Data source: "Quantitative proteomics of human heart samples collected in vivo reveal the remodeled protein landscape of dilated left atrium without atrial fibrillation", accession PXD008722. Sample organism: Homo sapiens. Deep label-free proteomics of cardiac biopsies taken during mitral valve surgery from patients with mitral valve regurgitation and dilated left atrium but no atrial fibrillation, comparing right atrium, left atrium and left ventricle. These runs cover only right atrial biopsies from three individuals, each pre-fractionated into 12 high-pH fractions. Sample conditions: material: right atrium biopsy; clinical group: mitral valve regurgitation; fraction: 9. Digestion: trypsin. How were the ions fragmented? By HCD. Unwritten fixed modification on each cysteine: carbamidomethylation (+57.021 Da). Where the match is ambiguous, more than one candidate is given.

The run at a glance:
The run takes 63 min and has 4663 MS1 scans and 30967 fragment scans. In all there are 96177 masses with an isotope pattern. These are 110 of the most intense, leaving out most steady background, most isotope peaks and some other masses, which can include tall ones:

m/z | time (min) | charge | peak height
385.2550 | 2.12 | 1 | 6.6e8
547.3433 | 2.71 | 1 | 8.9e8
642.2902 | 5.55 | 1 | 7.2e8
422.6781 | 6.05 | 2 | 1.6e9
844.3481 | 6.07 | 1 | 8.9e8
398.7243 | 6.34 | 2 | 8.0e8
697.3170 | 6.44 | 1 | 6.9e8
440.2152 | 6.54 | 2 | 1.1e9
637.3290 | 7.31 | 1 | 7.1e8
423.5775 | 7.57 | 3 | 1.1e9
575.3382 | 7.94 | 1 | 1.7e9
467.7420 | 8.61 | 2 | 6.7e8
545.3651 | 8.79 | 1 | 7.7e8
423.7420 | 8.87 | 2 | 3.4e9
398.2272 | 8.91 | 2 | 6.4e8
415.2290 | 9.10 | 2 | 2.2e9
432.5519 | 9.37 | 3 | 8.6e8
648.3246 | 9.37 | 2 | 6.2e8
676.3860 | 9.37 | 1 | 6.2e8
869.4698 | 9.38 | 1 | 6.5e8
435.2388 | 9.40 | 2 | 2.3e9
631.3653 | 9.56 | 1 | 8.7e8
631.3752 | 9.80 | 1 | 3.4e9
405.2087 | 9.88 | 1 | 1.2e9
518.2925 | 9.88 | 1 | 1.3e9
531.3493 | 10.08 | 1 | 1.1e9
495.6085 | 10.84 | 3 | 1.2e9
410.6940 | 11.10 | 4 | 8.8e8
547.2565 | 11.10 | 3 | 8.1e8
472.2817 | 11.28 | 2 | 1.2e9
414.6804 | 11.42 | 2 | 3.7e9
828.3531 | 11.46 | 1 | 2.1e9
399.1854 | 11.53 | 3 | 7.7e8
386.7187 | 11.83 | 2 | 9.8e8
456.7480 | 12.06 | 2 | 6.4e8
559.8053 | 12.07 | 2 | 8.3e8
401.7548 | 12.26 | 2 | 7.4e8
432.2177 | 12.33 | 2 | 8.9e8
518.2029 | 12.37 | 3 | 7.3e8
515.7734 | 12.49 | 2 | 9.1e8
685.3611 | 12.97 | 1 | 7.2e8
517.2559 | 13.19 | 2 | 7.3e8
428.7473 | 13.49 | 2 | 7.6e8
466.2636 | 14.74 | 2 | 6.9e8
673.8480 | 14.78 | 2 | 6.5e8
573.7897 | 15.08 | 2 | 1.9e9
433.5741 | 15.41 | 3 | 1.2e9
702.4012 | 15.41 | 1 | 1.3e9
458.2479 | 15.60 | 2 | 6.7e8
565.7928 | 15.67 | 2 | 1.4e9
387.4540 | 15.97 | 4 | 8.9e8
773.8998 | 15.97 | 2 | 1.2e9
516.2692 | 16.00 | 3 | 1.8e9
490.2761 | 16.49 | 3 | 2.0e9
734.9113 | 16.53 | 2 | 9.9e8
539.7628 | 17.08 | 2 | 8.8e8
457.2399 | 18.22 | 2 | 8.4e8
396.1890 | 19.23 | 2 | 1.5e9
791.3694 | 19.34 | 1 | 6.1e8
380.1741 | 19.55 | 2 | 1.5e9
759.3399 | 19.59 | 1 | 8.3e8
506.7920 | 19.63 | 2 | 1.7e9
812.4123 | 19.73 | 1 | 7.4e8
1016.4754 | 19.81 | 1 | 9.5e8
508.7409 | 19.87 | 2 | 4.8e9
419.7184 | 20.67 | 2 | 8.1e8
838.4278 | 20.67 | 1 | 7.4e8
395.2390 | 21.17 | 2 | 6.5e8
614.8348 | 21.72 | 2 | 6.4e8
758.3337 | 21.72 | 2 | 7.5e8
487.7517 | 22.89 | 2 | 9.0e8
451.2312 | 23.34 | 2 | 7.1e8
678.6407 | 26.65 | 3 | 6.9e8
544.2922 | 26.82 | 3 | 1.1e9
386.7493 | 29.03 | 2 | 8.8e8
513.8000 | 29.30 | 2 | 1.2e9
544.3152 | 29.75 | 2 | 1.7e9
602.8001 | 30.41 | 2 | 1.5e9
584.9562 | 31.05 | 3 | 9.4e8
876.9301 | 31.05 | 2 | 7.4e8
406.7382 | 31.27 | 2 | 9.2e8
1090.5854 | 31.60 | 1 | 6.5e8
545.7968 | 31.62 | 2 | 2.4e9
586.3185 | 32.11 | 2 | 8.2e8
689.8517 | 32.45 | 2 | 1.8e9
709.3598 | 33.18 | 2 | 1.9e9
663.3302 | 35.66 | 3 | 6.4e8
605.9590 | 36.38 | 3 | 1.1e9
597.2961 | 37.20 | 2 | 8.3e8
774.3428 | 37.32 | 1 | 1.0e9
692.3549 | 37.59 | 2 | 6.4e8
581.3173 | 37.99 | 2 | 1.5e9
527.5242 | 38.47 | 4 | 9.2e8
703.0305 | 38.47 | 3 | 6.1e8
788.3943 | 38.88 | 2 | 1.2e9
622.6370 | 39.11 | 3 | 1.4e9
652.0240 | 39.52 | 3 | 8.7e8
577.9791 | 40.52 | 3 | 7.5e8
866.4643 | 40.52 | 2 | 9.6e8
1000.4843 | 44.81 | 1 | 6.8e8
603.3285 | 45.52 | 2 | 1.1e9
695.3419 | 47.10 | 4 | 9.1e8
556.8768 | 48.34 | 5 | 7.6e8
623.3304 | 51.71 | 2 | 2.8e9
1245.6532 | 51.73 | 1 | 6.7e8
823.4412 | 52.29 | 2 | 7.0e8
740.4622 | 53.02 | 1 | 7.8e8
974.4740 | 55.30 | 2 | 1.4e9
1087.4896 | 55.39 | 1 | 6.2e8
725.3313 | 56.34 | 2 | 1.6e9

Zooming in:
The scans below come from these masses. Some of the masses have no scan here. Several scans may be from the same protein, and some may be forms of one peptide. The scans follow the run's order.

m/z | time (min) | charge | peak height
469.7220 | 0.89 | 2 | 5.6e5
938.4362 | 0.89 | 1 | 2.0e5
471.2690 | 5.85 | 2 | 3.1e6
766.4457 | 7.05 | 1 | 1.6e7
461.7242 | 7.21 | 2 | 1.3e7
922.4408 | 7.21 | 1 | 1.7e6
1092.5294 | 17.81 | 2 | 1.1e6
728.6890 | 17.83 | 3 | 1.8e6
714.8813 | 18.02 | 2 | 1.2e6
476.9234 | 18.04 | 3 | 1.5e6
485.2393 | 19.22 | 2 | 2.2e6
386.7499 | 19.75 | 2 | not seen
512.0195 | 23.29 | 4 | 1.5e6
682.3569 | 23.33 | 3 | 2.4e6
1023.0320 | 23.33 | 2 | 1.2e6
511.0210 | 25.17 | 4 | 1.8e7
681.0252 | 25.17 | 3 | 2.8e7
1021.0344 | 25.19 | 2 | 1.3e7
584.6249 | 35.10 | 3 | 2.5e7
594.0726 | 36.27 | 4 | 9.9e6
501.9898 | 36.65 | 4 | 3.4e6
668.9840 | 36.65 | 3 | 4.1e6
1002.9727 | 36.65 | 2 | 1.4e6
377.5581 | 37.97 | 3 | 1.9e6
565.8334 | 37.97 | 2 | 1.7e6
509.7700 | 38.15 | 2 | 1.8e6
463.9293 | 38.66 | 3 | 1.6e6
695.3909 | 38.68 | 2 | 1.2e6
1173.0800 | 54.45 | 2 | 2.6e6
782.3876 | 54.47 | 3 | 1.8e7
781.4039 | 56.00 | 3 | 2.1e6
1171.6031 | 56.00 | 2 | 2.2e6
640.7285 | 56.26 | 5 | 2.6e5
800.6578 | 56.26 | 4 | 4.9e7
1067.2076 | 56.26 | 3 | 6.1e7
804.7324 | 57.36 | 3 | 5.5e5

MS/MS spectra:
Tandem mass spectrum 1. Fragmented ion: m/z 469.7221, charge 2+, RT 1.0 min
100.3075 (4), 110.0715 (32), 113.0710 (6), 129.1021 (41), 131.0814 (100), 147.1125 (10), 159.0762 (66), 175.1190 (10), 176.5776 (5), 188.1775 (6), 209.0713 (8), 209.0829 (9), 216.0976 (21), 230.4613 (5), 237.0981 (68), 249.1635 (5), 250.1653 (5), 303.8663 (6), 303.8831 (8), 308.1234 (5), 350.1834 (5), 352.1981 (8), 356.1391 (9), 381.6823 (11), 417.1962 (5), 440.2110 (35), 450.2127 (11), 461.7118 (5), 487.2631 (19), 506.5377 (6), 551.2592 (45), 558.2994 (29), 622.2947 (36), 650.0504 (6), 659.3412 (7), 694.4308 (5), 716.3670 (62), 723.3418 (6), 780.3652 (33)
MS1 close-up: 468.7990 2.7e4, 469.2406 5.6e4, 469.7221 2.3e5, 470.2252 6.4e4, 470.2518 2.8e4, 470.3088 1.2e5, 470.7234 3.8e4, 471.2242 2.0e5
Ranked matches: {"SAGTATQM[Oxidation]R": "99%"}
Protein: Bcl2-associated agonist of cell death (BAD, Q92934)
Peak assignments: a2 131.0814; b2 159.0762; y1 175.1190; b3 216.0976; y7-H2O++ 381.6823; y8-H2O++ 417.1962; y3 450.2127; y4-CH4SO 487.2631; y4 551.2592; y5-CH4SO 558.2994; y5 622.2947; y6-CH4SO 659.3412; y7-CH4SO 716.3670; y6 723.3418; y7 780.3652

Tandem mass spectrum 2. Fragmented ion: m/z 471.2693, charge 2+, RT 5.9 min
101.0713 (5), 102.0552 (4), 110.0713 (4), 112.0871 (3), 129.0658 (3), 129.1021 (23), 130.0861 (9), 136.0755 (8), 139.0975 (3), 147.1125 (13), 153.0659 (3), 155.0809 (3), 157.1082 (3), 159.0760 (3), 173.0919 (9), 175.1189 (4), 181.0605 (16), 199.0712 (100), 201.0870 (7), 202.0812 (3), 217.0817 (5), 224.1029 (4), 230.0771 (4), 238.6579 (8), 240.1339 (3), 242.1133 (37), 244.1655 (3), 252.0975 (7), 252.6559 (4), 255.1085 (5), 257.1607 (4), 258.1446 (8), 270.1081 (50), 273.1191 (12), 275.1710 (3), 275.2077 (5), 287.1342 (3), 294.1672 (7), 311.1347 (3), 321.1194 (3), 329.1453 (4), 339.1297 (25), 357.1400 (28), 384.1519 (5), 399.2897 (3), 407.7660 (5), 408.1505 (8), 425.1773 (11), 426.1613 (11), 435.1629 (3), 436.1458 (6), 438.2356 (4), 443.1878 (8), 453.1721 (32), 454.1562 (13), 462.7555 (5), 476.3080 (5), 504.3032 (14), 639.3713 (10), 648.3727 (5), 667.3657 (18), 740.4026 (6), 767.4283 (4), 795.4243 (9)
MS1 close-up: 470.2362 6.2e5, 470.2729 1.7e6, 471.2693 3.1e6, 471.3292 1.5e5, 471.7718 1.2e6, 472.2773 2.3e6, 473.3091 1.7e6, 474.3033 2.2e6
Ranked matches: {"RHPLYQK": "95%"}
Protein: Secernin-3 (SCRN3, Q0VDG4)
Peak assignments: imm Q 101.0713; imm H 110.0713; imm R-NH3 112.0871; y1-H2O 129.1021; y1-NH3 130.0861; imm Y 136.0755; y1 147.1125; b4++ 252.6559; y2-H2O 257.1607; y2-NH3 258.1446; y2 275.1710; b2 294.1672; y3 438.2356; precursor-NH3++ 462.7555; a4 476.3080; b4 504.3032; a5 639.3713; y5 648.3727; b5 667.3657; a6 767.4283; b6 795.4243

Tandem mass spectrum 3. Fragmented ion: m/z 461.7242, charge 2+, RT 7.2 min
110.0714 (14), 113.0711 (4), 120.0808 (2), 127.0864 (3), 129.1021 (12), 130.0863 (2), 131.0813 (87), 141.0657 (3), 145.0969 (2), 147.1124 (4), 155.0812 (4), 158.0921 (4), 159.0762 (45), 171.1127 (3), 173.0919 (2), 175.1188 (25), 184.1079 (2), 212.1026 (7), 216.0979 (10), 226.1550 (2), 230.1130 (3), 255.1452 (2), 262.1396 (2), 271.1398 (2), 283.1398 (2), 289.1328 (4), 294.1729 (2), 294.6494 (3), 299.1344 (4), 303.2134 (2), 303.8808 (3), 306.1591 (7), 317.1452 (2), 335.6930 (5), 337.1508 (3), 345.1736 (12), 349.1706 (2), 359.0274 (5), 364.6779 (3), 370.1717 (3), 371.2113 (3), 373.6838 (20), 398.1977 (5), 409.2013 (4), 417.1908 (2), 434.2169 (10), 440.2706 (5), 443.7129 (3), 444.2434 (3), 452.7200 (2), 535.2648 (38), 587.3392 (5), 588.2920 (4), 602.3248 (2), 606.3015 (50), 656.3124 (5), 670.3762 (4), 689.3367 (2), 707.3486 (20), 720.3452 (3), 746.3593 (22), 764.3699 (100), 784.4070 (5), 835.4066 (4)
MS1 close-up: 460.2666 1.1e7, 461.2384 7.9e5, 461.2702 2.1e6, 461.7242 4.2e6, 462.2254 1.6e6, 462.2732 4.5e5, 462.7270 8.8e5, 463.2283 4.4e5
Against scan 1, the neutral mass is about 16.00 Da lighter. Shared peaks include that scan's b2, b3 and y1. Shifted by that mass: that scan's y3 to 434.2169, y4 to 535.2648, y5 to 606.3015, y6 to 707.3486, y7 to 764.3699.
Ranked matches: {"SAGTATQMR": "99%"}
Protein: Bcl2-associated agonist of cell death (BAD, Q92934)
Peak assignments: a2 131.0813; b2-H2O 141.0657; int TA-CO 145.0969; int TA-H2O 155.0812; y1-NH3 158.0921; b2 159.0762; int TA 173.0919; y1 175.1188; int TQ-H2O 212.1026; b3 216.0979; int TQ 230.1130; y2-NH3 289.1328; y5-H2O++ 294.6494; b4-H2O 299.1344; y2 306.1591; b4 317.1452; y6-H2O++ 345.1736; b5-H2O 370.1717; y7-H2O++ 373.6838; y8-H2O++ 409.2013; y3-NH3 417.1908; y3 434.2169; precursor-H2O++ 452.7200; y4 535.2648; y5-H2O 588.2920; y5 606.3015; y6-H2O 689.3367; y6 707.3486; y7-H2O 746.3593; y7 764.3699; y8 835.4066

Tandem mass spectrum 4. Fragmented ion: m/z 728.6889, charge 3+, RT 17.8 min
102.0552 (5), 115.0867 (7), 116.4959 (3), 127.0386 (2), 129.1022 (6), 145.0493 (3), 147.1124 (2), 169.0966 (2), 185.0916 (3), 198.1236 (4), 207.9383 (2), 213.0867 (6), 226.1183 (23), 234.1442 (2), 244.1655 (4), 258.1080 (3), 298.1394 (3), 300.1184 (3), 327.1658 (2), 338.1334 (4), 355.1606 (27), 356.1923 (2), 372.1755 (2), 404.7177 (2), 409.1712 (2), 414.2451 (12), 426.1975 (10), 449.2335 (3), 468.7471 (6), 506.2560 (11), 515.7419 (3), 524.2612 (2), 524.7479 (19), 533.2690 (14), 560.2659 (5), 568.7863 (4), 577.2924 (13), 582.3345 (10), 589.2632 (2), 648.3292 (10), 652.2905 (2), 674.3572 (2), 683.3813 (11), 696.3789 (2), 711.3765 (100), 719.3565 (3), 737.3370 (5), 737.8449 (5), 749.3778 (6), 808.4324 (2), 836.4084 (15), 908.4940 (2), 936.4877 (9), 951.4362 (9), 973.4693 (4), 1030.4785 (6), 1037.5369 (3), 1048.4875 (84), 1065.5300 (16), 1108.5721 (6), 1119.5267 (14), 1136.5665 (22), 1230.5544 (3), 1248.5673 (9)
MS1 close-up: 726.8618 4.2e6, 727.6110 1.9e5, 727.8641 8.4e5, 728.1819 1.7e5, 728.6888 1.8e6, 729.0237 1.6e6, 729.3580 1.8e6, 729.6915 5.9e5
Ranked matches: {"SRVAPAEPQEAPDSTAAGGSASK": "99%"}
Protein: Triokinase/FMN cyclase (TKFC, Q3LXA3)
Peak assignments: imm E 102.0552; y1-H2O 129.1022; y1 147.1124; int AP 169.0966; int PD-CO 185.0916; int PQ-CO 198.1236; int PD 213.0867; int PQ 226.1183; y2 234.1442; int QE 258.1080; int PAE 298.1394; int PDS 300.1184; int EPQ 355.1606; b7++ 356.1923; b8++ 404.7177; b4 414.2451; int AEPQ 426.1975; y5 449.2335; b9++ 468.7471; y6 506.2560; y12-H2O++ 515.7419; b10-H2O++ 524.2612; y12++ 524.7479; b10++ 533.2690; y13++ 560.2659; b11++ 568.7863; y7 577.2924; b6 582.3345; y8 648.3292; int PAEPQE 652.2905; a7 683.3813; b7 711.3765; y16++ 737.3370; y16++ isotope 737.8449; y9 749.3778; b8 808.4324; y10 836.4084; a9 908.4940; b9 936.4877; y11 951.4362; y12-H2O 1030.4785; a10 1037.5369; y12 1048.4875; b10 1065.5300; a11 1108.5721; y13 1119.5267; b11 1136.5665; y14-H2O 1230.5544; y14 1248.5673

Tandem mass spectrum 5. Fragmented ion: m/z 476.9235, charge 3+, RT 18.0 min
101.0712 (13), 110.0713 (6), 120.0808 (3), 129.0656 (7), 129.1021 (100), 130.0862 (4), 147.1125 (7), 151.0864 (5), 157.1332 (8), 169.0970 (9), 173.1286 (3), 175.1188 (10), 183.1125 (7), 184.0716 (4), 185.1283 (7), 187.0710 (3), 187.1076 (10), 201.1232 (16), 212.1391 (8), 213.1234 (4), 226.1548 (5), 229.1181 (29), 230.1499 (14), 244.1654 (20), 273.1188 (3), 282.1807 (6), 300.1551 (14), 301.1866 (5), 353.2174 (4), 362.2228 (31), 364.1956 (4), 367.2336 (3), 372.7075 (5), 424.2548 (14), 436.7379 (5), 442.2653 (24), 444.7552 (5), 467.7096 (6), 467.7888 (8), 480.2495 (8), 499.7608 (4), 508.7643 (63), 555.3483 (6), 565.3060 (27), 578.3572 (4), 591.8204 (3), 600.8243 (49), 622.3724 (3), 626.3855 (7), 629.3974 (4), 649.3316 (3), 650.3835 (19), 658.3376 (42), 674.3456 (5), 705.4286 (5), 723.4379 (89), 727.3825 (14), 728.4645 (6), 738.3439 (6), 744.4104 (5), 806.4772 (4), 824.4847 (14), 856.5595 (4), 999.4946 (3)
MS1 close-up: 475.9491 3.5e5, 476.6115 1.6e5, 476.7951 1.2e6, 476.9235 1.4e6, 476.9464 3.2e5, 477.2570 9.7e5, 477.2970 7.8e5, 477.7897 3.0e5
Ranked matches: {"IDALGSGAPTSQRR": "99%"}
Protein: CUE domain-containing protein 1 (CUEDC1, Q9NWM3)
Peak assignments: imm Q 101.0712; y1 175.1188; a2 201.1232; b2 229.1181; int GSGA 273.1188; b3 300.1551; y6-NH3++ 364.1956; y6++ 372.7075; y8++ 436.7379; y9++ 480.2495; y10-H2O++ 499.7608; y10++ 508.7643; y11++ 565.3060; y12-H2O++ 591.8204; y12++ 600.8243; y13-H2O++ 649.3316; y13++ 658.3376; y6-NH3 727.3825; y6 744.4104; y10-NH3 999.4946
Probably co-isolated: KTPAIPTPK, charge 2, m/z 476.79; its peaks: y1 147.1125; b2 230.1499; y2 244.1654; y4 442.2653; y5 555.3483; y6 626.3855; y7 723.4379; b8 806.4772; y8 824.4847

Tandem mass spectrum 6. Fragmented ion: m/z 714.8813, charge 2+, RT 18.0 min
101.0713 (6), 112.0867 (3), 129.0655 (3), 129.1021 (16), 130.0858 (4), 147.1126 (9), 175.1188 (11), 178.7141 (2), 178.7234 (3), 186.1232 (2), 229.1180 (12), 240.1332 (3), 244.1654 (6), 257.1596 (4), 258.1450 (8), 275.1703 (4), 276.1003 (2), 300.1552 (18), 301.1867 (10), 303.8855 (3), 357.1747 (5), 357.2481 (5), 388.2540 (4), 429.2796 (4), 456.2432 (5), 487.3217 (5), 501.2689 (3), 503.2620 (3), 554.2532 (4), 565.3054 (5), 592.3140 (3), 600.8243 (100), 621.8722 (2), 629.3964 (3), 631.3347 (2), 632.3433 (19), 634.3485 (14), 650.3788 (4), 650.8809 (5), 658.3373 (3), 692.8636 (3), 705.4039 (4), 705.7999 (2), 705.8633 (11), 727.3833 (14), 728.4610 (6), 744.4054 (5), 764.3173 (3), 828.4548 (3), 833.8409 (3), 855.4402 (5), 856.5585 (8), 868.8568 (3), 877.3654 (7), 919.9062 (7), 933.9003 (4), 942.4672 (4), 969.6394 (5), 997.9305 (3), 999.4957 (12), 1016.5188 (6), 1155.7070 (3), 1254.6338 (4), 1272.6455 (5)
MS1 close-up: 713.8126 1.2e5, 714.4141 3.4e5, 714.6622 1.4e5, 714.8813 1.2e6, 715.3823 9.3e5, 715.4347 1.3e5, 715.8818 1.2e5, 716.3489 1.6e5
Same neutral mass as scan 5, at another charge and at about the same time. The peaks in common include that scan's b2, b3, y1, y6, y11++, y12++ and y13++.
Ranked matches: {"IDALGSGAPTSQRR": "90%"}
Protein: CUE domain-containing protein 1 (CUEDC1, Q9NWM3)
Peak assignments: imm Q 101.0713; imm R-NH3 112.0867; int GA 129.0655; y1 175.1188; b2 229.1180; int LGS-H2O 240.1332; int LGS 258.1450; b3 300.1552; int DALG 357.1747; y11++ 565.3054; y12-NH3++ 592.3140; y12++ 600.8243; y13++ 658.3373; y6-NH3 727.3833; y6 744.4054; y8-NH3 855.4402; y9-NH3 942.4672; y10-NH3 999.4957; y10 1016.5188; b13 1254.6338

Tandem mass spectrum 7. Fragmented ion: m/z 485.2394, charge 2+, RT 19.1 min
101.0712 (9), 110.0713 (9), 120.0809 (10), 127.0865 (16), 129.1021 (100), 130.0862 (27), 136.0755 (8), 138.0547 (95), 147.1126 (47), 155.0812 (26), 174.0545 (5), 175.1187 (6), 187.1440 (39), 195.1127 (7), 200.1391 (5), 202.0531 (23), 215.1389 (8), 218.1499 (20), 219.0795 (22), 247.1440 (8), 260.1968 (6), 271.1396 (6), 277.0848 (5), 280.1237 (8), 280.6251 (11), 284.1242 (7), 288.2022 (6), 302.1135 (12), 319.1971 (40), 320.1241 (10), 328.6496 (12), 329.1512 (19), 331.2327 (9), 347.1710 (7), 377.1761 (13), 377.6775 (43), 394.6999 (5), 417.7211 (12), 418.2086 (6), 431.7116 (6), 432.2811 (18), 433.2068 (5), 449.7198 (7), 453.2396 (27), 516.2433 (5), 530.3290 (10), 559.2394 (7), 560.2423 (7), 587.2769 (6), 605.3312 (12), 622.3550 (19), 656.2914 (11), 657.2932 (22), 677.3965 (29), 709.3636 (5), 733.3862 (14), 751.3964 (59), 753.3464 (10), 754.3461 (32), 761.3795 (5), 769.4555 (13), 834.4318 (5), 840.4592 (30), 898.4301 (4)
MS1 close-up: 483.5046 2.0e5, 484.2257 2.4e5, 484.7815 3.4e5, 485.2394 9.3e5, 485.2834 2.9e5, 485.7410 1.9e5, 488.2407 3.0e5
Ranked matches: {"AM[Oxidation]EW[Trp->Kynurenin]ITAK": "90%"}
Protein: ATP-dependent 6-phosphofructokinase, platelet type (PFKP, Q01813)
Peak assignments: y1-H2O 129.1021; y1-NH3 130.0862; y1 147.1126; b2-CH4SO 155.0812; y2-H2O 200.1391; y2 218.1499; b2 219.0795; b3-CH4SO 284.1242; y3 319.1971; a3 320.1241; y7-CH4SO++ 417.7211; y4 432.2811; int EW[Trp->Kynurenin]I 433.2068; y7++ 449.7198; precursor-CH4SO++ 453.2396; y5-NH3 605.3312; y5 622.3550; y6-H2O 733.3862; y6 751.3964; y7-CH4SO 834.4318; y7 898.4301

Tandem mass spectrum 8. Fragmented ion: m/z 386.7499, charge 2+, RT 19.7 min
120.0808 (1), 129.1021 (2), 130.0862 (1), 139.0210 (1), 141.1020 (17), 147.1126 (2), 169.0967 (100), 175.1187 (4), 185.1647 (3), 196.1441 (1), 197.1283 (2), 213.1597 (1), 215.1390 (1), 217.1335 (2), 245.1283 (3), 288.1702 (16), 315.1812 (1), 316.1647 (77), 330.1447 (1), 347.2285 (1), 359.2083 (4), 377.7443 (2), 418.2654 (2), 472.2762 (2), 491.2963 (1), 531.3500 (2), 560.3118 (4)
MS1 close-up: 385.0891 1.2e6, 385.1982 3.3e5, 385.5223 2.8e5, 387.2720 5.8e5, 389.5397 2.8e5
Ranked matches: {"QILATVK": "85%"}
Protein: Mitofusin-1 (MFN1, Q8IWA4) (or a close relative)
Peak assignments: y1-H2O 129.1021; y1-NH3 130.0862; y1 147.1126; y3 347.2285; precursor-H2O++ 377.7443; y4 418.2654; y5 531.3500

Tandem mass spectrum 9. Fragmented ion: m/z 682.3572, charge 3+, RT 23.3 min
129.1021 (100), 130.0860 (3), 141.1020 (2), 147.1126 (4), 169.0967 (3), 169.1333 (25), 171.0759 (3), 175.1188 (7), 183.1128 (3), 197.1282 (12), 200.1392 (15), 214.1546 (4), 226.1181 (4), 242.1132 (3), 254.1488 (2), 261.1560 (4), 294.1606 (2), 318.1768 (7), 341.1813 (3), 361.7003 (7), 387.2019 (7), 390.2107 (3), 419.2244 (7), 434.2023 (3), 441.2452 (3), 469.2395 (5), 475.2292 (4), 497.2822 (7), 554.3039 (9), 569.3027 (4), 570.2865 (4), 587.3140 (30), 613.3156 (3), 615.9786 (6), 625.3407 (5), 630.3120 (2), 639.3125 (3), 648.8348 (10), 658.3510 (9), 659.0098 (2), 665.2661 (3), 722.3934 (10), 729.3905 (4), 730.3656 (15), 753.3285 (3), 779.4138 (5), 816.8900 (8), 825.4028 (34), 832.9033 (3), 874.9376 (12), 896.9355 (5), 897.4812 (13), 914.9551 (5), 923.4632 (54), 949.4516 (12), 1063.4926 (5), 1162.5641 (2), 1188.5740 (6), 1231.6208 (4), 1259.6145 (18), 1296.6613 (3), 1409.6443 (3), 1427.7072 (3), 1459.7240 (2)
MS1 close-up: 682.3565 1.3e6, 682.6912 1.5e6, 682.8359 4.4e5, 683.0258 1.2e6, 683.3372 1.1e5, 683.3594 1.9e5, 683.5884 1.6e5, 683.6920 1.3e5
Ranked matches: {"AKPVW[Trp->Kynurenin]YAGRDPAAAPATGNK": "90%"}
Protein: 2-oxoglutarate dehydrogenase complex component E1 (OGDH, Q02218)
Peak assignments: y1-H2O 129.1021; y1-NH3 130.0860; int PA-CO 141.1020; y1 147.1126; int PA 169.0967; int PV-CO 169.1333; b2-NH3 183.1128; int PV 197.1282; b2 200.1392; y2 261.1560; y6++ 294.1606; y3 318.1768; int APAT 341.1813; int PVW[Trp->Kynurenin] 387.2019; y4 419.2244; b5-NH3 569.3027; y6-NH3 570.2865; y6 587.3140; y13++ 613.3156; y18+++ 615.9786; y14++ 648.8348; y7 658.3510; y8 729.3905; y15++ 730.3656; y16-NH3++ 816.8900; y16++ 825.4028; y17++ 874.9376; y10 897.4812; y18-NH3++ 914.9551; y18++ 923.4632; y14 1296.6613; y15 1459.7240

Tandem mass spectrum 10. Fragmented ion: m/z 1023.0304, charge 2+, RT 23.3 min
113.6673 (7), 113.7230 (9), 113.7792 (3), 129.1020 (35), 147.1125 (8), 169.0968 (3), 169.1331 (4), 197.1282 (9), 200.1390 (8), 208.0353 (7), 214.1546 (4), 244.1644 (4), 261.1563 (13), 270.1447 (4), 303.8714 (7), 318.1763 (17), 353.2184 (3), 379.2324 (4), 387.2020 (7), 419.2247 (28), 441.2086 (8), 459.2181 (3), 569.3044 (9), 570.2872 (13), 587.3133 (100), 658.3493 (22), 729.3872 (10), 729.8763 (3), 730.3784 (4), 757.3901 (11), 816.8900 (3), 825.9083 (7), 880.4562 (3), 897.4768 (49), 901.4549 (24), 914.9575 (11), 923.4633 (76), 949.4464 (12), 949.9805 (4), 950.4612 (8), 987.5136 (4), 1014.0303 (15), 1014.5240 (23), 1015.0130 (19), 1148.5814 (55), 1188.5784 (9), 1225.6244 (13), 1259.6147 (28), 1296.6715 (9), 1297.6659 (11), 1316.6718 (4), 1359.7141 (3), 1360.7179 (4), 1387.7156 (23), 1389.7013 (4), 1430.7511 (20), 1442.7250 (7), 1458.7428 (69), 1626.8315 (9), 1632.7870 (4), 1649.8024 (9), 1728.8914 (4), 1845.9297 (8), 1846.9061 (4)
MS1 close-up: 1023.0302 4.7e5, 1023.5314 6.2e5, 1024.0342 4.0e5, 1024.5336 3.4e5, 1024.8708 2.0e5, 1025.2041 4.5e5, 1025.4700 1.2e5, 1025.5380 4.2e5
Same neutral mass as scan 9, in a different charge state and at about the same time. The peaks in common include that scan's y3, y4, y6, y7, y8, y10, y14 and y18++.
Ranked matches: {"AKPVW[Trp->Kynurenin]YAGRDPAAAPATGNK": "90%"}
Protein: 2-oxoglutarate dehydrogenase complex component E1 (OGDH, Q02218)
Peak assignments: y1-H2O 129.1020; y1 147.1125; int PA 169.0968; int PV-CO 169.1331; int PV 197.1282; b2 200.1390; y2 261.1563; int PAT 270.1447; y3 318.1763; b4-NH3 379.2324; int PVW[Trp->Kynurenin] 387.2020; y4 419.2247; int PATGN 441.2086; b5-NH3 569.3044; y6-NH3 570.2872; y6 587.3133; y7 658.3493; y8 729.3872; b14++ 729.8763; b14++ isotope 730.3784; y16-NH3++ 816.8900; y10-NH3 880.4562; y10 897.4768; y18-NH3++ 914.9575; y18++ 923.4633; b19++ 949.9805; y19++ 987.5136; precursor-H2O++ 1014.0303; precursor-NH3++ 1014.5240; b10 1148.5814; y13 1225.6244; y14 1296.6715; y14 isotope 1297.6659; b12 1316.6718; a13 1359.7141; a13 isotope 1360.7179; b13 1387.7156; a14 1430.7511; b14 1458.7428; b16 1626.8315; y16-NH3 1632.7870; y16 1649.8024; y18 1845.9297

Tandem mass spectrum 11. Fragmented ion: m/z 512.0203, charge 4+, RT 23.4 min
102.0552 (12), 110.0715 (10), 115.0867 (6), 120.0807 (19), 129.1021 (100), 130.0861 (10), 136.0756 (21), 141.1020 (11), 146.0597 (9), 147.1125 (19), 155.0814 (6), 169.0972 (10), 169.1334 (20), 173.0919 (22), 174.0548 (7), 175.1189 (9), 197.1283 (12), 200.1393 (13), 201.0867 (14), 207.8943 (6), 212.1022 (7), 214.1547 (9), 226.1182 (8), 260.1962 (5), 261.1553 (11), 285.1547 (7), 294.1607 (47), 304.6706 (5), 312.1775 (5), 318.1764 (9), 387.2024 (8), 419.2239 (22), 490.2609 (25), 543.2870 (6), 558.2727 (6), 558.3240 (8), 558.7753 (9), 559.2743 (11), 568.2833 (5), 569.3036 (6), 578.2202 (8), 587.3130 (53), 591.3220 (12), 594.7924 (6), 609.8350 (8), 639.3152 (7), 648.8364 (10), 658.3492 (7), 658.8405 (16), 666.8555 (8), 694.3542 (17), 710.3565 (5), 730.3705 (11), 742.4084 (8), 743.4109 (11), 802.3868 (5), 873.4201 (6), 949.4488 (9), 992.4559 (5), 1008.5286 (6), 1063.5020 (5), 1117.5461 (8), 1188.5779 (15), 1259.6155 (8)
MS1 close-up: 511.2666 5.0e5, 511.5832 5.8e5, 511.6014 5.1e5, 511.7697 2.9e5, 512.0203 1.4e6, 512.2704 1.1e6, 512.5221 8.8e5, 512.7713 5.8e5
Same neutral mass as scan 9, in a different charge state and at about the same time. The peaks in common include that scan's y2, y3, y4, y6, y6++, y7, y14++ and y15++.
Ranked matches: {"AKPVW[Trp->Kynurenin]YAGRDPAAAPATGNK": "85%"}
Protein: 2-oxoglutarate dehydrogenase complex component E1 (OGDH, Q02218)
Peak assignments: y1-H2O 129.1021; y1-NH3 130.0861; imm Y 136.0756; y1 147.1125; b2 200.1393; y2 261.1553; b5-NH3++ 285.1547; y6++ 294.1607; y3 318.1764; int PVW[Trp->Kynurenin] 387.2024; y4 419.2239; y5 490.2609; b5-NH3 569.3036; y6 587.3130; y14++ 648.8364; y7 658.3492; b12++ 658.8405; b13++ 694.3542; y15++ 730.3705

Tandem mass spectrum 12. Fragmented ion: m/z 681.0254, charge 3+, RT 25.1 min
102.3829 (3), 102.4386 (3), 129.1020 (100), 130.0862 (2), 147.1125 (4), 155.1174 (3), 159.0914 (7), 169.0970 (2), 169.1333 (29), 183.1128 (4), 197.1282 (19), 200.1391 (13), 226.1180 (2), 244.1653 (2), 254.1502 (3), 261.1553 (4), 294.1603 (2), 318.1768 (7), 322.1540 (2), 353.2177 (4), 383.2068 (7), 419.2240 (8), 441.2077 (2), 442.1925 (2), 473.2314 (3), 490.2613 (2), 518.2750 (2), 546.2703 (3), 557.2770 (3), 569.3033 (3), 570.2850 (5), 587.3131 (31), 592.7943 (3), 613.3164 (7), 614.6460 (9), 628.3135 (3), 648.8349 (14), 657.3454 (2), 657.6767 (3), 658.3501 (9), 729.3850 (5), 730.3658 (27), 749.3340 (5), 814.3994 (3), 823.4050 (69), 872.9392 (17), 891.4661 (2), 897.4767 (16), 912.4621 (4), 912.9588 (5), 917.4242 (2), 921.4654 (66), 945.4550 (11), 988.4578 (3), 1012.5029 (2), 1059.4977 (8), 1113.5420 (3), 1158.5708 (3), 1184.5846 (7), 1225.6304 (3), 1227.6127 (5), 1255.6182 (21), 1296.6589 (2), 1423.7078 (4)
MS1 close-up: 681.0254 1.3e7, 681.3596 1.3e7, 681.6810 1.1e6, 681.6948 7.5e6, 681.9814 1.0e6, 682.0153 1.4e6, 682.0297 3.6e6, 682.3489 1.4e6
Against scan 10, this peptide measures about 3.99 Da lighter. Shared peaks include scan 10's y3, y4, y6, y7, y8, y10, y13 and y14. Moved by the same mass, divided by the ion's charge: that scan's y18++ to 921.4654.
Ranked matches: {"AKPVWYAGRDPAAAPATGNK": "99%"}
Protein: 2-oxoglutarate dehydrogenase complex component E1 (OGDH, Q02218)
Peak assignments: y1-H2O 129.1020; y1-NH3 130.0862; y1 147.1125; imm W 159.0914; int PA 169.0970; int PV-CO 169.1333; b2-NH3 183.1128; int PV 197.1282; b2 200.1391; y2 261.1553; y6++ 294.1603; y3 318.1768; int PVW 383.2068; y4 419.2240; int PATGN 441.2077; y5-NH3 473.2314; y5 490.2613; int PVWY 546.2703; y6-H2O 569.3033; y6-NH3 570.2850; y6 587.3131; y13++ 613.3164; y18+++ 614.6460; y14++ 648.8349; y19+++ 657.3454; y19+++ isotope 657.6767; y7 658.3501; y8 729.3850; y15++ 730.3658; y16-H2O++ 814.3994; y16++ 823.4050; y17++ 872.9392; y10 897.4767; y18-H2O++ 912.4621; y18-NH3++ 912.9588; y18++ 921.4654; y11 1012.5029; y13 1225.6304; y14 1296.6589

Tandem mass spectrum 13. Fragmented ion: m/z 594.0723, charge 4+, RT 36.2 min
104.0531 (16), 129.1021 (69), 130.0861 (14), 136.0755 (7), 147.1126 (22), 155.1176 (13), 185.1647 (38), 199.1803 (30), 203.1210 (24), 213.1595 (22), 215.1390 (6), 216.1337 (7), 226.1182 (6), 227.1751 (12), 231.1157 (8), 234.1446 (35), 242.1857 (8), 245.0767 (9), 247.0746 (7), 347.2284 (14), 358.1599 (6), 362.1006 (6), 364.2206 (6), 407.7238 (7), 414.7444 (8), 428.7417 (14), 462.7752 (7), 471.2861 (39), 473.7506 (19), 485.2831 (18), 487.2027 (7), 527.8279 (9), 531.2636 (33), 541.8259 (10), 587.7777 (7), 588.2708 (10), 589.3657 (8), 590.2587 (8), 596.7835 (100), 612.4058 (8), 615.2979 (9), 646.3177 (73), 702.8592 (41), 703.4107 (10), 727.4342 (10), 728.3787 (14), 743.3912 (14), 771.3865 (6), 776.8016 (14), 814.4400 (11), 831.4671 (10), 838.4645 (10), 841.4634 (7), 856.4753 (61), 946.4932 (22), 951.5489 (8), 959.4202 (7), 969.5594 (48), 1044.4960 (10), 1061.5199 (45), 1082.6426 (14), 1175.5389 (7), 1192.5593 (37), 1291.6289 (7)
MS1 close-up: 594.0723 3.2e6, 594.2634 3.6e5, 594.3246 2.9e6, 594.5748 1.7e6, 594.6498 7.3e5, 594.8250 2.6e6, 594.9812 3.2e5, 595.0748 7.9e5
Ranked matches: {"AKQ[Deamidated]ILATVKNIMDSVNLAAEDK": "40%", "AKQILATVKN[Deamidated]IMDSVNLAAEDK": "5%"}
Too few site-determining ions to place the modification firmly.
Protein: Mitofusin-1 (MFN1, Q8IWA4), if the peptide is right
Peak assignments for the leading candidate: imm M 104.0531; y1-H2O 129.1021; y1-NH3 130.0861; y1 147.1126; b7++ 364.2206; y9++ 473.7506; y10++ 531.2636; y11-H2O++ 587.7777; y11-NH3++ 588.2708; y11++ 596.7835; b7 727.4342; y9 946.4932; y10-NH3 1044.4960; y10 1061.5199; y11-NH3 1175.5389; y11 1192.5593

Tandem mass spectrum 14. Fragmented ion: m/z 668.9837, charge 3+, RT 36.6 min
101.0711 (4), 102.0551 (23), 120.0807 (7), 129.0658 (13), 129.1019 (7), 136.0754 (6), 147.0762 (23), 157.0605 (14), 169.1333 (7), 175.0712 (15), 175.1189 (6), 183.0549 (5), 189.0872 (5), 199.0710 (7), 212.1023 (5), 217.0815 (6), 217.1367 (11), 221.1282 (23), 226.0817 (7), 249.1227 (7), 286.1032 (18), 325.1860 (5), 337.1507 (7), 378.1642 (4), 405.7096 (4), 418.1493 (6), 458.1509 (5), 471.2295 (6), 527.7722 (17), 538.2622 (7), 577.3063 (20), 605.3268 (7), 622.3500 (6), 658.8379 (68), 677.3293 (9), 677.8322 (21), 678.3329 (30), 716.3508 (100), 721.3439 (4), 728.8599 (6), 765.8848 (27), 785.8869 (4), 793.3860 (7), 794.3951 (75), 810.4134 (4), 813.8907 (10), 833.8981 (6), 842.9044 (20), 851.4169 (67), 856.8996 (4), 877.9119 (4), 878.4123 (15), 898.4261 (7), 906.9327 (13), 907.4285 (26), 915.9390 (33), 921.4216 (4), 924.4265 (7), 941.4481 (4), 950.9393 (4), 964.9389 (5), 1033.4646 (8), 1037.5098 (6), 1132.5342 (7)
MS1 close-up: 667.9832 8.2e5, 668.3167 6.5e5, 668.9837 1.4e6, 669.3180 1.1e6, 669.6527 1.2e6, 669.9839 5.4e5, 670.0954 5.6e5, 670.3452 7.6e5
Ranked matches: {"SSENGVDYVIMGMPHRGR": "99%"}
Protein: 2-oxoglutarate dehydrogenase complex component E1 (OGDH, Q02218)
Peak assignments: imm E 102.0551; imm Y 136.0754; a2 147.0762; b2-H2O 157.0605; b2 175.0712; y1 175.1189; int SE-CO 189.0872; int SE-H2O 199.0710; int SE 217.0815; b3-H2O 286.1032; int VDY 378.1642; y7++ 405.7096; b5-NH3 458.1509; y8++ 471.2295; y9++ 527.7722; y10++ 577.3063; y5-NH3 605.3268; y5 622.3500; y11++ 658.8379; y12++ 716.3508; y13++ 765.8848; y14-NH3++ 785.8869; y7-NH3 793.3860; y14++ 794.3951; y7 810.4134; y15-NH3++ 842.9044; y15++ 851.4169; y16-H2O++ 906.9327; y16-NH3++ 907.4285; y16++ 915.9390; y8-NH3 924.4265; y8 941.4481; y17-NH3++ 950.9393; y9-NH3 1037.5098

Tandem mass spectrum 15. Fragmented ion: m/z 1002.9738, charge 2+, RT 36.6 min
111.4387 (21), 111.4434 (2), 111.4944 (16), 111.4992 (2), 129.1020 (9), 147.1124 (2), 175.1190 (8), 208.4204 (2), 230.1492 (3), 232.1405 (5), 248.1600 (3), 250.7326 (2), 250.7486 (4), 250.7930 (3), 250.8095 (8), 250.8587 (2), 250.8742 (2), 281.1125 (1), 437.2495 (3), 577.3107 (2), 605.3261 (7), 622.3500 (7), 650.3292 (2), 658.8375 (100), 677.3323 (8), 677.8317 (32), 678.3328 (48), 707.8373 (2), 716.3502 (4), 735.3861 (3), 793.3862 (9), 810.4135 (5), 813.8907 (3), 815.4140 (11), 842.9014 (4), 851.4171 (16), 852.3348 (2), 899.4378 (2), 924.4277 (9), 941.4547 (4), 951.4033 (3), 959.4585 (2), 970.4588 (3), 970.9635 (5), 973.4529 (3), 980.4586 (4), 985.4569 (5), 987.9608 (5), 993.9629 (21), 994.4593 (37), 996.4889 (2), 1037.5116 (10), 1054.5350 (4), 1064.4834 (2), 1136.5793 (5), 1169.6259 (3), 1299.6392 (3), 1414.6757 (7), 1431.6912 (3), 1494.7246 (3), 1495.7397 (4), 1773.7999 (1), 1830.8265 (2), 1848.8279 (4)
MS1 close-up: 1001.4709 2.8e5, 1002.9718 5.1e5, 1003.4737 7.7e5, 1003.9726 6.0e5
The same neutral mass as scan 14, in a different charge state and at about the same time. Recurring here: scan 14's y1, y5, y7, y8, y10++, y11++, y12++ and y15++.
Ranked matches: {"SSENGVDYVIMGMPHRGR": "99%"}
Protein: 2-oxoglutarate dehydrogenase complex component E1 (OGDH, Q02218)
Peak assignments: y1 175.1190; y2 232.1405; y10++ 577.3107; y5-NH3 605.3261; y5 622.3500; y11-NH3++ 650.3292; y11++ 658.8375; y12-NH3++ 707.8373; y12++ 716.3502; y7-NH3 793.3862; y7 810.4135; y15-NH3++ 842.9014; y15++ 851.4171; b8 852.3348; y8-NH3 924.4277; y8 941.4547; b9 951.4033; y17++ 959.4585; precursor-H2O++ 993.9629; precursor-NH3++ 994.4593; y9-NH3 1037.5116; y9 1054.5350; b10 1064.4834; y10-NH3 1136.5793; y11-NH3 1299.6392; y12-NH3 1414.6757; y12 1431.6912; b16 1773.7999; b17 1830.8265

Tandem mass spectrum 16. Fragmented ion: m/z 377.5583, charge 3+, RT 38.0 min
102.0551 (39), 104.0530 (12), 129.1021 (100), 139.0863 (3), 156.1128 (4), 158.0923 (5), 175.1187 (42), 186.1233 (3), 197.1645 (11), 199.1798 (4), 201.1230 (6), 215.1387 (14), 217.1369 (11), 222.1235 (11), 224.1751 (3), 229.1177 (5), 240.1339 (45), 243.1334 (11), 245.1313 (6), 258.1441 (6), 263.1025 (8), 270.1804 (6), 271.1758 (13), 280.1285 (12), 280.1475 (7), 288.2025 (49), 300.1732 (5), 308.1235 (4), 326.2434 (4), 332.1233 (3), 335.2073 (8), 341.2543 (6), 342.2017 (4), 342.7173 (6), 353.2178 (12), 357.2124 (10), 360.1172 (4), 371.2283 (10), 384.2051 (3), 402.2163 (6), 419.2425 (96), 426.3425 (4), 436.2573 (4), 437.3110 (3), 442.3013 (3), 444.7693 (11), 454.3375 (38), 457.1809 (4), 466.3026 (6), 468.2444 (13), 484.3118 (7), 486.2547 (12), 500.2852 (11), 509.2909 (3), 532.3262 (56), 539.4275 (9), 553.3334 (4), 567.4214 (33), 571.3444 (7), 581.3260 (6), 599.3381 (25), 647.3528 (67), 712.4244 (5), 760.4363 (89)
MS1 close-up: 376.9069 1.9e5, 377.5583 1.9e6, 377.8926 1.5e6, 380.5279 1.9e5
Ranked matches: {"LEKLDIMIR": "99%"}
Protein: AP-2 complex subunit beta (AP2B1, P63010) (or a close relative)
Peak assignments: imm E 102.0551; imm M 104.0530; y1-NH3 158.0923; y1 175.1187; int LD-CO 201.1230; a2 215.1387; int IM-CO 217.1369; int LD 229.1177; int EK-H2O 240.1339; b2 243.1334; int IM 245.1313; int EK 258.1441; y2-NH3 271.1758; y2 288.2025; b5++ 300.1732; int LDI 342.2017; b3-H2O 353.2178; int KLD 357.2124; b3 371.2283; y3-NH3 402.2163; y3 419.2425; y7-NH3++ 436.2573; y7++ 444.7693; b4-H2O 466.3026; b4 484.3118; int EKLD 486.2547; y8-H2O++ 500.2852; y8++ 509.2909; y4 532.3262; a5 571.3444; b5-H2O 581.3260; b5 599.3381; y5 647.3528; b6 712.4244; y6 760.4363

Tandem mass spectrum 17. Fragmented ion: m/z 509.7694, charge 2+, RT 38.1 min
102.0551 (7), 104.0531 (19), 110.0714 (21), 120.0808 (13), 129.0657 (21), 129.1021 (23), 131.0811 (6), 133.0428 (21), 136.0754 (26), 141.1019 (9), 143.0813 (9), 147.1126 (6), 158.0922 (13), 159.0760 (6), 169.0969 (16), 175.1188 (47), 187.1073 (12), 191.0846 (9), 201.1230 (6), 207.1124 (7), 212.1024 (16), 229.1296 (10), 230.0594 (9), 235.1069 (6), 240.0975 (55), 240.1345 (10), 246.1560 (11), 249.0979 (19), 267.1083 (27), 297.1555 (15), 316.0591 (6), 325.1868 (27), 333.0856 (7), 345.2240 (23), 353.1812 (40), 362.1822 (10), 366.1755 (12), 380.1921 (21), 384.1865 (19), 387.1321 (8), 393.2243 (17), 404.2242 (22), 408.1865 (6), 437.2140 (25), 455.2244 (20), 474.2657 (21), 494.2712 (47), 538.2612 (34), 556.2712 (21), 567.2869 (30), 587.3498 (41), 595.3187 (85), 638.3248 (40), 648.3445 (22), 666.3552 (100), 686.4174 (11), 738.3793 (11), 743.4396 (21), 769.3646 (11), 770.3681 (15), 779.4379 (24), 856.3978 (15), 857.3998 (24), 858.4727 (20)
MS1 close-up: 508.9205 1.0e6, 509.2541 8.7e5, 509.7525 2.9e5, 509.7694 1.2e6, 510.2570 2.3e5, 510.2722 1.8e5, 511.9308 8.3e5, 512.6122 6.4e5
Ranked matches: {"[Gln->pyro-Glu]-QQIATTFAR": "99%"}
Protein: Mitofusin-1 (MFN1, Q8IWA4)
Peak assignments: imm F 120.0808; y1-NH3 158.0922; y1 175.1188; a2 212.1024; y2-NH3 229.1296; b2 240.0975; y2 246.1560; a3 325.1868; b3 353.1812; y3 393.2243; y4 494.2712; y5 595.3187; y6-H2O 648.3445; y6 666.3552; y7 779.4379

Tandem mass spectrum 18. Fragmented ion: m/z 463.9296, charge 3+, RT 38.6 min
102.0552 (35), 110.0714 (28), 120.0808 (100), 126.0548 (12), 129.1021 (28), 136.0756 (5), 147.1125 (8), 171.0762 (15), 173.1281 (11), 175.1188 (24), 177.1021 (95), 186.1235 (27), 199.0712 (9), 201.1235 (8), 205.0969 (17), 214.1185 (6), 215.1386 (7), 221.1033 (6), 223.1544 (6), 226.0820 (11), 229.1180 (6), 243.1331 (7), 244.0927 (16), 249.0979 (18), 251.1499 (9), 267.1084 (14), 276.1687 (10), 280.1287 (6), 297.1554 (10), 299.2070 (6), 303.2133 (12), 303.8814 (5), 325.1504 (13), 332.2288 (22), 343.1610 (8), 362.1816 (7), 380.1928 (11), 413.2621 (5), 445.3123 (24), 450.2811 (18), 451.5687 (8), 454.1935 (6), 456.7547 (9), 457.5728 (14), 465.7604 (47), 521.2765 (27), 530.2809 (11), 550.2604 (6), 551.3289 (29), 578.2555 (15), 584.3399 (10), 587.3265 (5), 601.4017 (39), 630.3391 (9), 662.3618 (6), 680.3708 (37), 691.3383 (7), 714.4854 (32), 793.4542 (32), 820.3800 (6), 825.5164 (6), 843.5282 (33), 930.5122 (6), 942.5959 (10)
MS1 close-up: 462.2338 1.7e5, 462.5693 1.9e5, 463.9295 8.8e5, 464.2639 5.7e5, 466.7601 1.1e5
Ranked matches: {"GFENVELGVIGKK": "99%"}
Protein: Protein FAM177A1 (FAM177A1, Q8N128)
Peak assignments: imm E 102.0552; imm F 120.0808; y1-H2O 129.1021; y1 147.1125; a2 177.1021; b2 205.0969; int IGK 299.2070; int ENV-H2O 325.1504; y3 332.2288; int ENV 343.1610; y8-H2O++ 413.2621; y4 445.3123; y11-H2O++ 584.3399; y6 601.4017; y7 714.4854; y8-H2O 825.5164; y8 843.5282; y9 942.5959

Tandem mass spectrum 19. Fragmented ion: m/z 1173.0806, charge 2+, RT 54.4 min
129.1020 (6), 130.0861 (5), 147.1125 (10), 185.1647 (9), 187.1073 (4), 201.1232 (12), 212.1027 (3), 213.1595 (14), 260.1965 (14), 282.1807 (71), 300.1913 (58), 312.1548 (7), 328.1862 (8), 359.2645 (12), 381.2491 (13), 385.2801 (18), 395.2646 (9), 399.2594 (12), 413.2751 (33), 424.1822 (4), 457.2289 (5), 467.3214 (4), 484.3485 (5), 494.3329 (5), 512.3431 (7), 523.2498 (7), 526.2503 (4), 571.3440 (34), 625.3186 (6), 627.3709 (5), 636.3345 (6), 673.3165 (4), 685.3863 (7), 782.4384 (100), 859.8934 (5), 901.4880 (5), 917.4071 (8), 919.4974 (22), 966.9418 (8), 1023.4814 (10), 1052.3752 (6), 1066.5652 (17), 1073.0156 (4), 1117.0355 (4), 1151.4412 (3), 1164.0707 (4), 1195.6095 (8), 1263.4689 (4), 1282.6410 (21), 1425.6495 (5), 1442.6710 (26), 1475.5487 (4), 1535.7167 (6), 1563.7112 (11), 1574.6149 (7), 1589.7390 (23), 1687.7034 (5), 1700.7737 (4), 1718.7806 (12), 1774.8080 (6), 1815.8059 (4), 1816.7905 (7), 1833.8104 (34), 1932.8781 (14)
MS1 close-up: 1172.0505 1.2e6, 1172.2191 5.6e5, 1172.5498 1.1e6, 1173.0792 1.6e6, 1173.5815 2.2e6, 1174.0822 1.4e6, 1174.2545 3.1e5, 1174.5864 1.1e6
Ranked matches: {"LSVLVDEFCSEFHPNPDVLK": "99%"}
Protein: Mitofusin-1 (MFN1, Q8IWA4)
Peak assignments: y1-H2O 129.1020; y1-NH3 130.0861; y1 147.1125; int VL-CO 185.1647; int SV 187.1073; b2 201.1232; int PN 212.1027; int VL 213.1595; y2 260.1965; b3-H2O 282.1807; b3 300.1913; int PDV 312.1548; int LVD 328.1862; y3 359.2645; a4 385.2801; b4-H2O 395.2646; int SVLV 399.2594; b4 413.2751; int PNPD 424.1822; int LVDE 457.2289; a5 484.3485; b5-H2O 494.3329; b5 512.3431; int PNPDV 523.2498; y5 571.3440; b6 627.3709; int PNPDVL 636.3345; y6 685.3863; y7 782.4384; y14++ 859.8934; y8-H2O 901.4880; y15++ 917.4071; y8 919.4974; y16++ 966.9418; y17++ 1023.4814; y9 1066.5652; y18++ 1073.0156; precursor-H2O++ 1164.0707; y10 1195.6095; y11 1282.6410; y12-NH3 1425.6495; y12 1442.6710; a13 1535.7167; b13 1563.7112; y13 1589.7390; y14-H2O 1700.7737; y14 1718.7806; b15 1774.8080; y15-H2O 1815.8059; y15-NH3 1816.7905; y15 1833.8104; y16 1932.8781

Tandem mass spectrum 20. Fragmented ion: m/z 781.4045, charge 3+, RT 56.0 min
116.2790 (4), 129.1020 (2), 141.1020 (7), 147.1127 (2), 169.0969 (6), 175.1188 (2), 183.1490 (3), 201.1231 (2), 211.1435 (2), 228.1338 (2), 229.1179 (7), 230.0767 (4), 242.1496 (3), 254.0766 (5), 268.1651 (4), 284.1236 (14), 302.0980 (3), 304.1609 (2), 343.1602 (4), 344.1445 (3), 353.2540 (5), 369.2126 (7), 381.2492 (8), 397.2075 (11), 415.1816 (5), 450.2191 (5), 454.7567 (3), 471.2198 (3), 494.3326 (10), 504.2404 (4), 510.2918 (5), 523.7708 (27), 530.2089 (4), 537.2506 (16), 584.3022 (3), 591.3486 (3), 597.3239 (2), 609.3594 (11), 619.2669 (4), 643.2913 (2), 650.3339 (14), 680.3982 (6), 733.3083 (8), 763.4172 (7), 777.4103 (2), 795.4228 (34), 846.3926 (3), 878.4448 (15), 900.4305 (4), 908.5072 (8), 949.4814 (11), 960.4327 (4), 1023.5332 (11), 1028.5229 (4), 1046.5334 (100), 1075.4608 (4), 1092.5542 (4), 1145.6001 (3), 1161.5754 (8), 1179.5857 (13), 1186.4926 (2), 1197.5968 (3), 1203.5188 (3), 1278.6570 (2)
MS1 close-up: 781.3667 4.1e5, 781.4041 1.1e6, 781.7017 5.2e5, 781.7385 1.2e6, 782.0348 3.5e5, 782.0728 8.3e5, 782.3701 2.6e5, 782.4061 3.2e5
Ranked matches: {"PLGILDADLDSSVPADIISSTDK": "99%"}
Protein: 2-oxoglutarate dehydrogenase complex component E1 (OGDH, Q02218)
Peak assignments: y1-H2O 129.1020; int PA-CO 141.1020; y1 147.1127; int PA 169.0969; a2 183.1490; int IS 201.1231; b2 211.1435; int LD 229.1179; b3 268.1651; int PAD 284.1236; int DAD 302.0980; int DLD 344.1445; a4 353.2540; b4 381.2492; int PADI 397.2075; int LDAD 415.1816; y4 450.2191; b5 494.3326; int PADII 510.2918; y10++ 523.7708; y5 537.2506; b6-H2O 591.3486; int PADIIS 597.3239; b6 609.3594; y6 650.3339; b7 680.3982; y7 763.4172; b8-H2O 777.4103; b8 795.4228; y8 878.4448; b9 908.5072; y9 949.4814; b10 1023.5332; y10-H2O 1028.5229; y10 1046.5334; b11-H2O 1092.5542; y11 1145.6001; b12-H2O 1179.5857; b12 1197.5968; b13-H2O 1278.6570

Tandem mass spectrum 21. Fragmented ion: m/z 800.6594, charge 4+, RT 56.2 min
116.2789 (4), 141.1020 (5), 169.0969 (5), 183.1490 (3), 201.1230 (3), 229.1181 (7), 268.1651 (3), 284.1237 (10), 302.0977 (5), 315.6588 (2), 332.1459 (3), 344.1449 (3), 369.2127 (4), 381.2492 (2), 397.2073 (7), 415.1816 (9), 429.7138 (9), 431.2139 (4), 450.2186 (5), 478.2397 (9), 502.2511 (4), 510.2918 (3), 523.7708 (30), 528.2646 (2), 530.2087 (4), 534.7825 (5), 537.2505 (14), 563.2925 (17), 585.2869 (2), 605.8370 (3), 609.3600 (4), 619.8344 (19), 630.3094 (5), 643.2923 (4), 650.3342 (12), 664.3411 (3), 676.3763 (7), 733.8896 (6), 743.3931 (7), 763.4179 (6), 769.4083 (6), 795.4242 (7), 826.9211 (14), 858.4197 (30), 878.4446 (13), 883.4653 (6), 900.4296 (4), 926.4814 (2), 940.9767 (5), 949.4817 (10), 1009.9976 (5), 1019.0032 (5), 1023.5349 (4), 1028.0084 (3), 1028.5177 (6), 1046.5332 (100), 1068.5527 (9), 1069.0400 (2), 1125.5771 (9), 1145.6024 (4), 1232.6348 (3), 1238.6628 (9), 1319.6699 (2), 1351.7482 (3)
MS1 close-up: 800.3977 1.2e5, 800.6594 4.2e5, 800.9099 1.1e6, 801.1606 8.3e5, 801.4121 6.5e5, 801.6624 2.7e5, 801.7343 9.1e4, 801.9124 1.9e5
Against scan 20, this peptide measures about 857.42 Da heavier. The peaks in common include that scan's y5, y6, y7, y8, y9, y10, y10++ and y11. Shifted by that mass: that scan's b2 to 1068.5527 (b10 here), b3 to 1125.5771 (b11 here), b4 to 1238.6628 (b12 here), b5 to 1351.7482 (b13 here).
Ranked matches: {"GHHVAQLDPLGILDADLDSSVPADIISSTDK": "99%"}
Protein: 2-oxoglutarate dehydrogenase complex component E1 (OGDH, Q02218)
Peak assignments: int PA-CO 141.1020; int PA 169.0969; int IS 201.1230; int LD 229.1181; int PLG 268.1651; int PAD 284.1237; int DAD 302.0977; b6++ 315.6588; b3 332.1459; int DLD 344.1449; int PLGI 381.2492; int PADI 397.2073; int LDAD 415.1816; b8++ 429.7138; b4 431.2139; y4 450.2186; b9++ 478.2397; b5 502.2511; int PADII 510.2918; y10++ 523.7708; b10++ 534.7825; y5 537.2505; b11++ 563.2925; int PLGILD 609.3600; b12++ 619.8344; b6 630.3094; y6 650.3342; b13++ 676.3763; b14++ 733.8896; b7 743.3931; y7 763.4179; b15++ 769.4083; b16++ 826.9211; b8 858.4197; y8 878.4446; b17++ 883.4653; b18++ 940.9767; y9 949.4817; b20-H2O++ 1019.0032; b20++ 1028.0084; y10-H2O 1028.5177; y10 1046.5332; b10 1068.5527; b11 1125.5771; y11 1145.6024; y12 1232.6348; b12 1238.6628; y13 1319.6699; b13 1351.7482

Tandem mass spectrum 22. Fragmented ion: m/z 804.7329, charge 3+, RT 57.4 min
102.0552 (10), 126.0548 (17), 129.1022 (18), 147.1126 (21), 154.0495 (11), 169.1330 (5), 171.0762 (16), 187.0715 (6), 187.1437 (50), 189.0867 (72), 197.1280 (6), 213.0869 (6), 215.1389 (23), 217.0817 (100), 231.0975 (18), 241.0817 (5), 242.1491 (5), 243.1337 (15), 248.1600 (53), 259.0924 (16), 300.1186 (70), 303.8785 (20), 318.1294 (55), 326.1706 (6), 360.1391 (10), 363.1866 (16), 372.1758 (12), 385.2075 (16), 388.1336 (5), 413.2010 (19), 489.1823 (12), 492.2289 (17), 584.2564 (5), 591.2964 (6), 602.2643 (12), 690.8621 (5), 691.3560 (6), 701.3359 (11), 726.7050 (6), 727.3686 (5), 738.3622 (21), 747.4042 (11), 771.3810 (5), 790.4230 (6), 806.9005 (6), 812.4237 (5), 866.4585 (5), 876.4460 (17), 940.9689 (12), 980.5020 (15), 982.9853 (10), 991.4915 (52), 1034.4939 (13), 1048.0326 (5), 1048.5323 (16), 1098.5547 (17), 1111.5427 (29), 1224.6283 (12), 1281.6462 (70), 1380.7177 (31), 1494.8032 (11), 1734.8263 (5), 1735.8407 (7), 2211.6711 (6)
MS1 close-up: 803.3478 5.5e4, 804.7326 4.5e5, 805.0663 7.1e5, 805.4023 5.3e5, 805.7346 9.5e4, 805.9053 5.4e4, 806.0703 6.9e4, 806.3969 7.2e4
Ranked matches: {"SETITEEELVGLMNKFVEDTK": "99%"}
Protein: Carbonyl reductase [NADPH] 1 (CBR1, P16152)
Peak assignments: imm E 102.0552; y1-H2O 129.1022; y1 147.1126; int TI-CO 187.1437; a2 189.0867; int TI-H2O 197.1280; int ET-H2O 213.0869; int TI 215.1389; b2 217.0817; int ET 231.0975; int EE-H2O 241.0817; int EL 243.1337; y2 248.1600; int EE 259.0924; b3-H2O 300.1186; b3 318.1294; int TEE 360.1391; y3 363.1866; int EEL 372.1758; int EEE 388.1336; b4-H2O 413.2010; int TEEE 489.1823; y4 492.2289; y5 591.2964; y12++ 690.8621; y6 738.3622; y13++ 747.4042; y7 866.4585; y15++ 876.4460; y16++ 940.9689; y8 980.5020; y17-NH3++ 982.9853; y17++ 991.4915; y18++ 1048.0326; y19++ 1098.5547; y9 1111.5427; y10 1224.6283; y11 1281.6462; y12 1380.7177

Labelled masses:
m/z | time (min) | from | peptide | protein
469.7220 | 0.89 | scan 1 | SAGTATQM[Oxidation]R | BAD
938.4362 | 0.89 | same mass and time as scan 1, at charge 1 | SAGTATQM[Oxidation]R | BAD
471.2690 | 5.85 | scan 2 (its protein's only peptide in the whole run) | RHPLYQK | SCRN3 (rests on one peptide)
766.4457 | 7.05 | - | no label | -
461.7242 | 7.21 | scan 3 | SAGTATQMR | BAD
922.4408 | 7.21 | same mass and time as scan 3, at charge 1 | SAGTATQMR | BAD
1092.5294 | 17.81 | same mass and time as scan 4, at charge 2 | SRVAPAEPQEAPDSTAAGGSASK | TKFC
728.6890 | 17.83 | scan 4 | SRVAPAEPQEAPDSTAAGGSASK | TKFC
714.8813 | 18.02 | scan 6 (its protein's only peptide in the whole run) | IDALGSGAPTSQRR | CUEDC1 (rests on one peptide)
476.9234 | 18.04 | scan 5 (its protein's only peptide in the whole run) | IDALGSGAPTSQRR | CUEDC1 (rests on one peptide)
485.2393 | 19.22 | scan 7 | AM[Oxidation]EW[Trp->Kynurenin]ITAK | PFKP
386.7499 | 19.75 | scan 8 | QILATVK | MFN1 (or a close relative)
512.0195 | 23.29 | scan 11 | AKPVW[Trp->Kynurenin]YAGRDPAAAPATGNK | OGDH
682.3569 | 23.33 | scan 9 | AKPVW[Trp->Kynurenin]YAGRDPAAAPATGNK | OGDH
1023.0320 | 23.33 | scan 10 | AKPVW[Trp->Kynurenin]YAGRDPAAAPATGNK | OGDH
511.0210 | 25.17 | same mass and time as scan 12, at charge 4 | AKPVWYAGRDPAAAPATGNK | OGDH
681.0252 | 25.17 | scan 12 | AKPVWYAGRDPAAAPATGNK | OGDH
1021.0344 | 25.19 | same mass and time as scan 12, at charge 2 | AKPVWYAGRDPAAAPATGNK | OGDH
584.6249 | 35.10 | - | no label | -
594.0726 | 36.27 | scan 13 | AKQ[Deamidated]ILATVKNIMDSVNLAAEDK (only a guess) | MFN1, if the peptide is right
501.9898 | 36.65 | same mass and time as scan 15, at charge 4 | SSENGVDYVIMGMPHRGR | OGDH
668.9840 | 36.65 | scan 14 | SSENGVDYVIMGMPHRGR | OGDH
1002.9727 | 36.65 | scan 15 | SSENGVDYVIMGMPHRGR | OGDH
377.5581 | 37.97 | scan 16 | LEKLDIMIR | AP2B1 (or a close relative)
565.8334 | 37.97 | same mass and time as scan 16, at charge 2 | LEKLDIMIR | AP2B1 (or a close relative)
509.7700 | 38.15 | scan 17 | [Gln->pyro-Glu]-QQIATTFAR | MFN1
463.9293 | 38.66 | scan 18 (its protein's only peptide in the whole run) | GFENVELGVIGKK | FAM177A1 (rests on one peptide)
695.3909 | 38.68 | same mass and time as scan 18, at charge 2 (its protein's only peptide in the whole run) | GFENVELGVIGKK | FAM177A1 (rests on one peptide)
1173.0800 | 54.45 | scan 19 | LSVLVDEFCSEFHPNPDVLK | MFN1
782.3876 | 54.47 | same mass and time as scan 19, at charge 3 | LSVLVDEFCSEFHPNPDVLK | MFN1
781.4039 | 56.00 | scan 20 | PLGILDADLDSSVPADIISSTDK | OGDH
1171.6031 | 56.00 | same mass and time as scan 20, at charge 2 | PLGILDADLDSSVPADIISSTDK | OGDH
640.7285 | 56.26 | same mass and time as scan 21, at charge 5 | GHHVAQLDPLGILDADLDSSVPADIISSTDK | OGDH
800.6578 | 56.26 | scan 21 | GHHVAQLDPLGILDADLDSSVPADIISSTDK | OGDH
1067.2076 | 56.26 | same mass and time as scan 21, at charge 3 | GHHVAQLDPLGILDADLDSSVPADIISSTDK | OGDH
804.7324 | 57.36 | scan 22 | SETITEEELVGLMNKFVEDTK | CBR1

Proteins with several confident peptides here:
- Scans 8, 17 and 19: 3 peptides of Mitofusin-1 (MFN1, Q8IWA4). These scans cover residues 346-352, 420-439 and 671-679 of its 741 residues. 1 of the peptides could also come from a close relative. Scan 13 may belong here too.
- Scans 9, 10, 11, 12, 14, 15, 20 and 21: 4 peptides of 2-oxoglutarate dehydrogenase complex component E1 (OGDH, Q02218). These scans cover residues 141-171, 297-314 and 980-999 of its 1023 residues.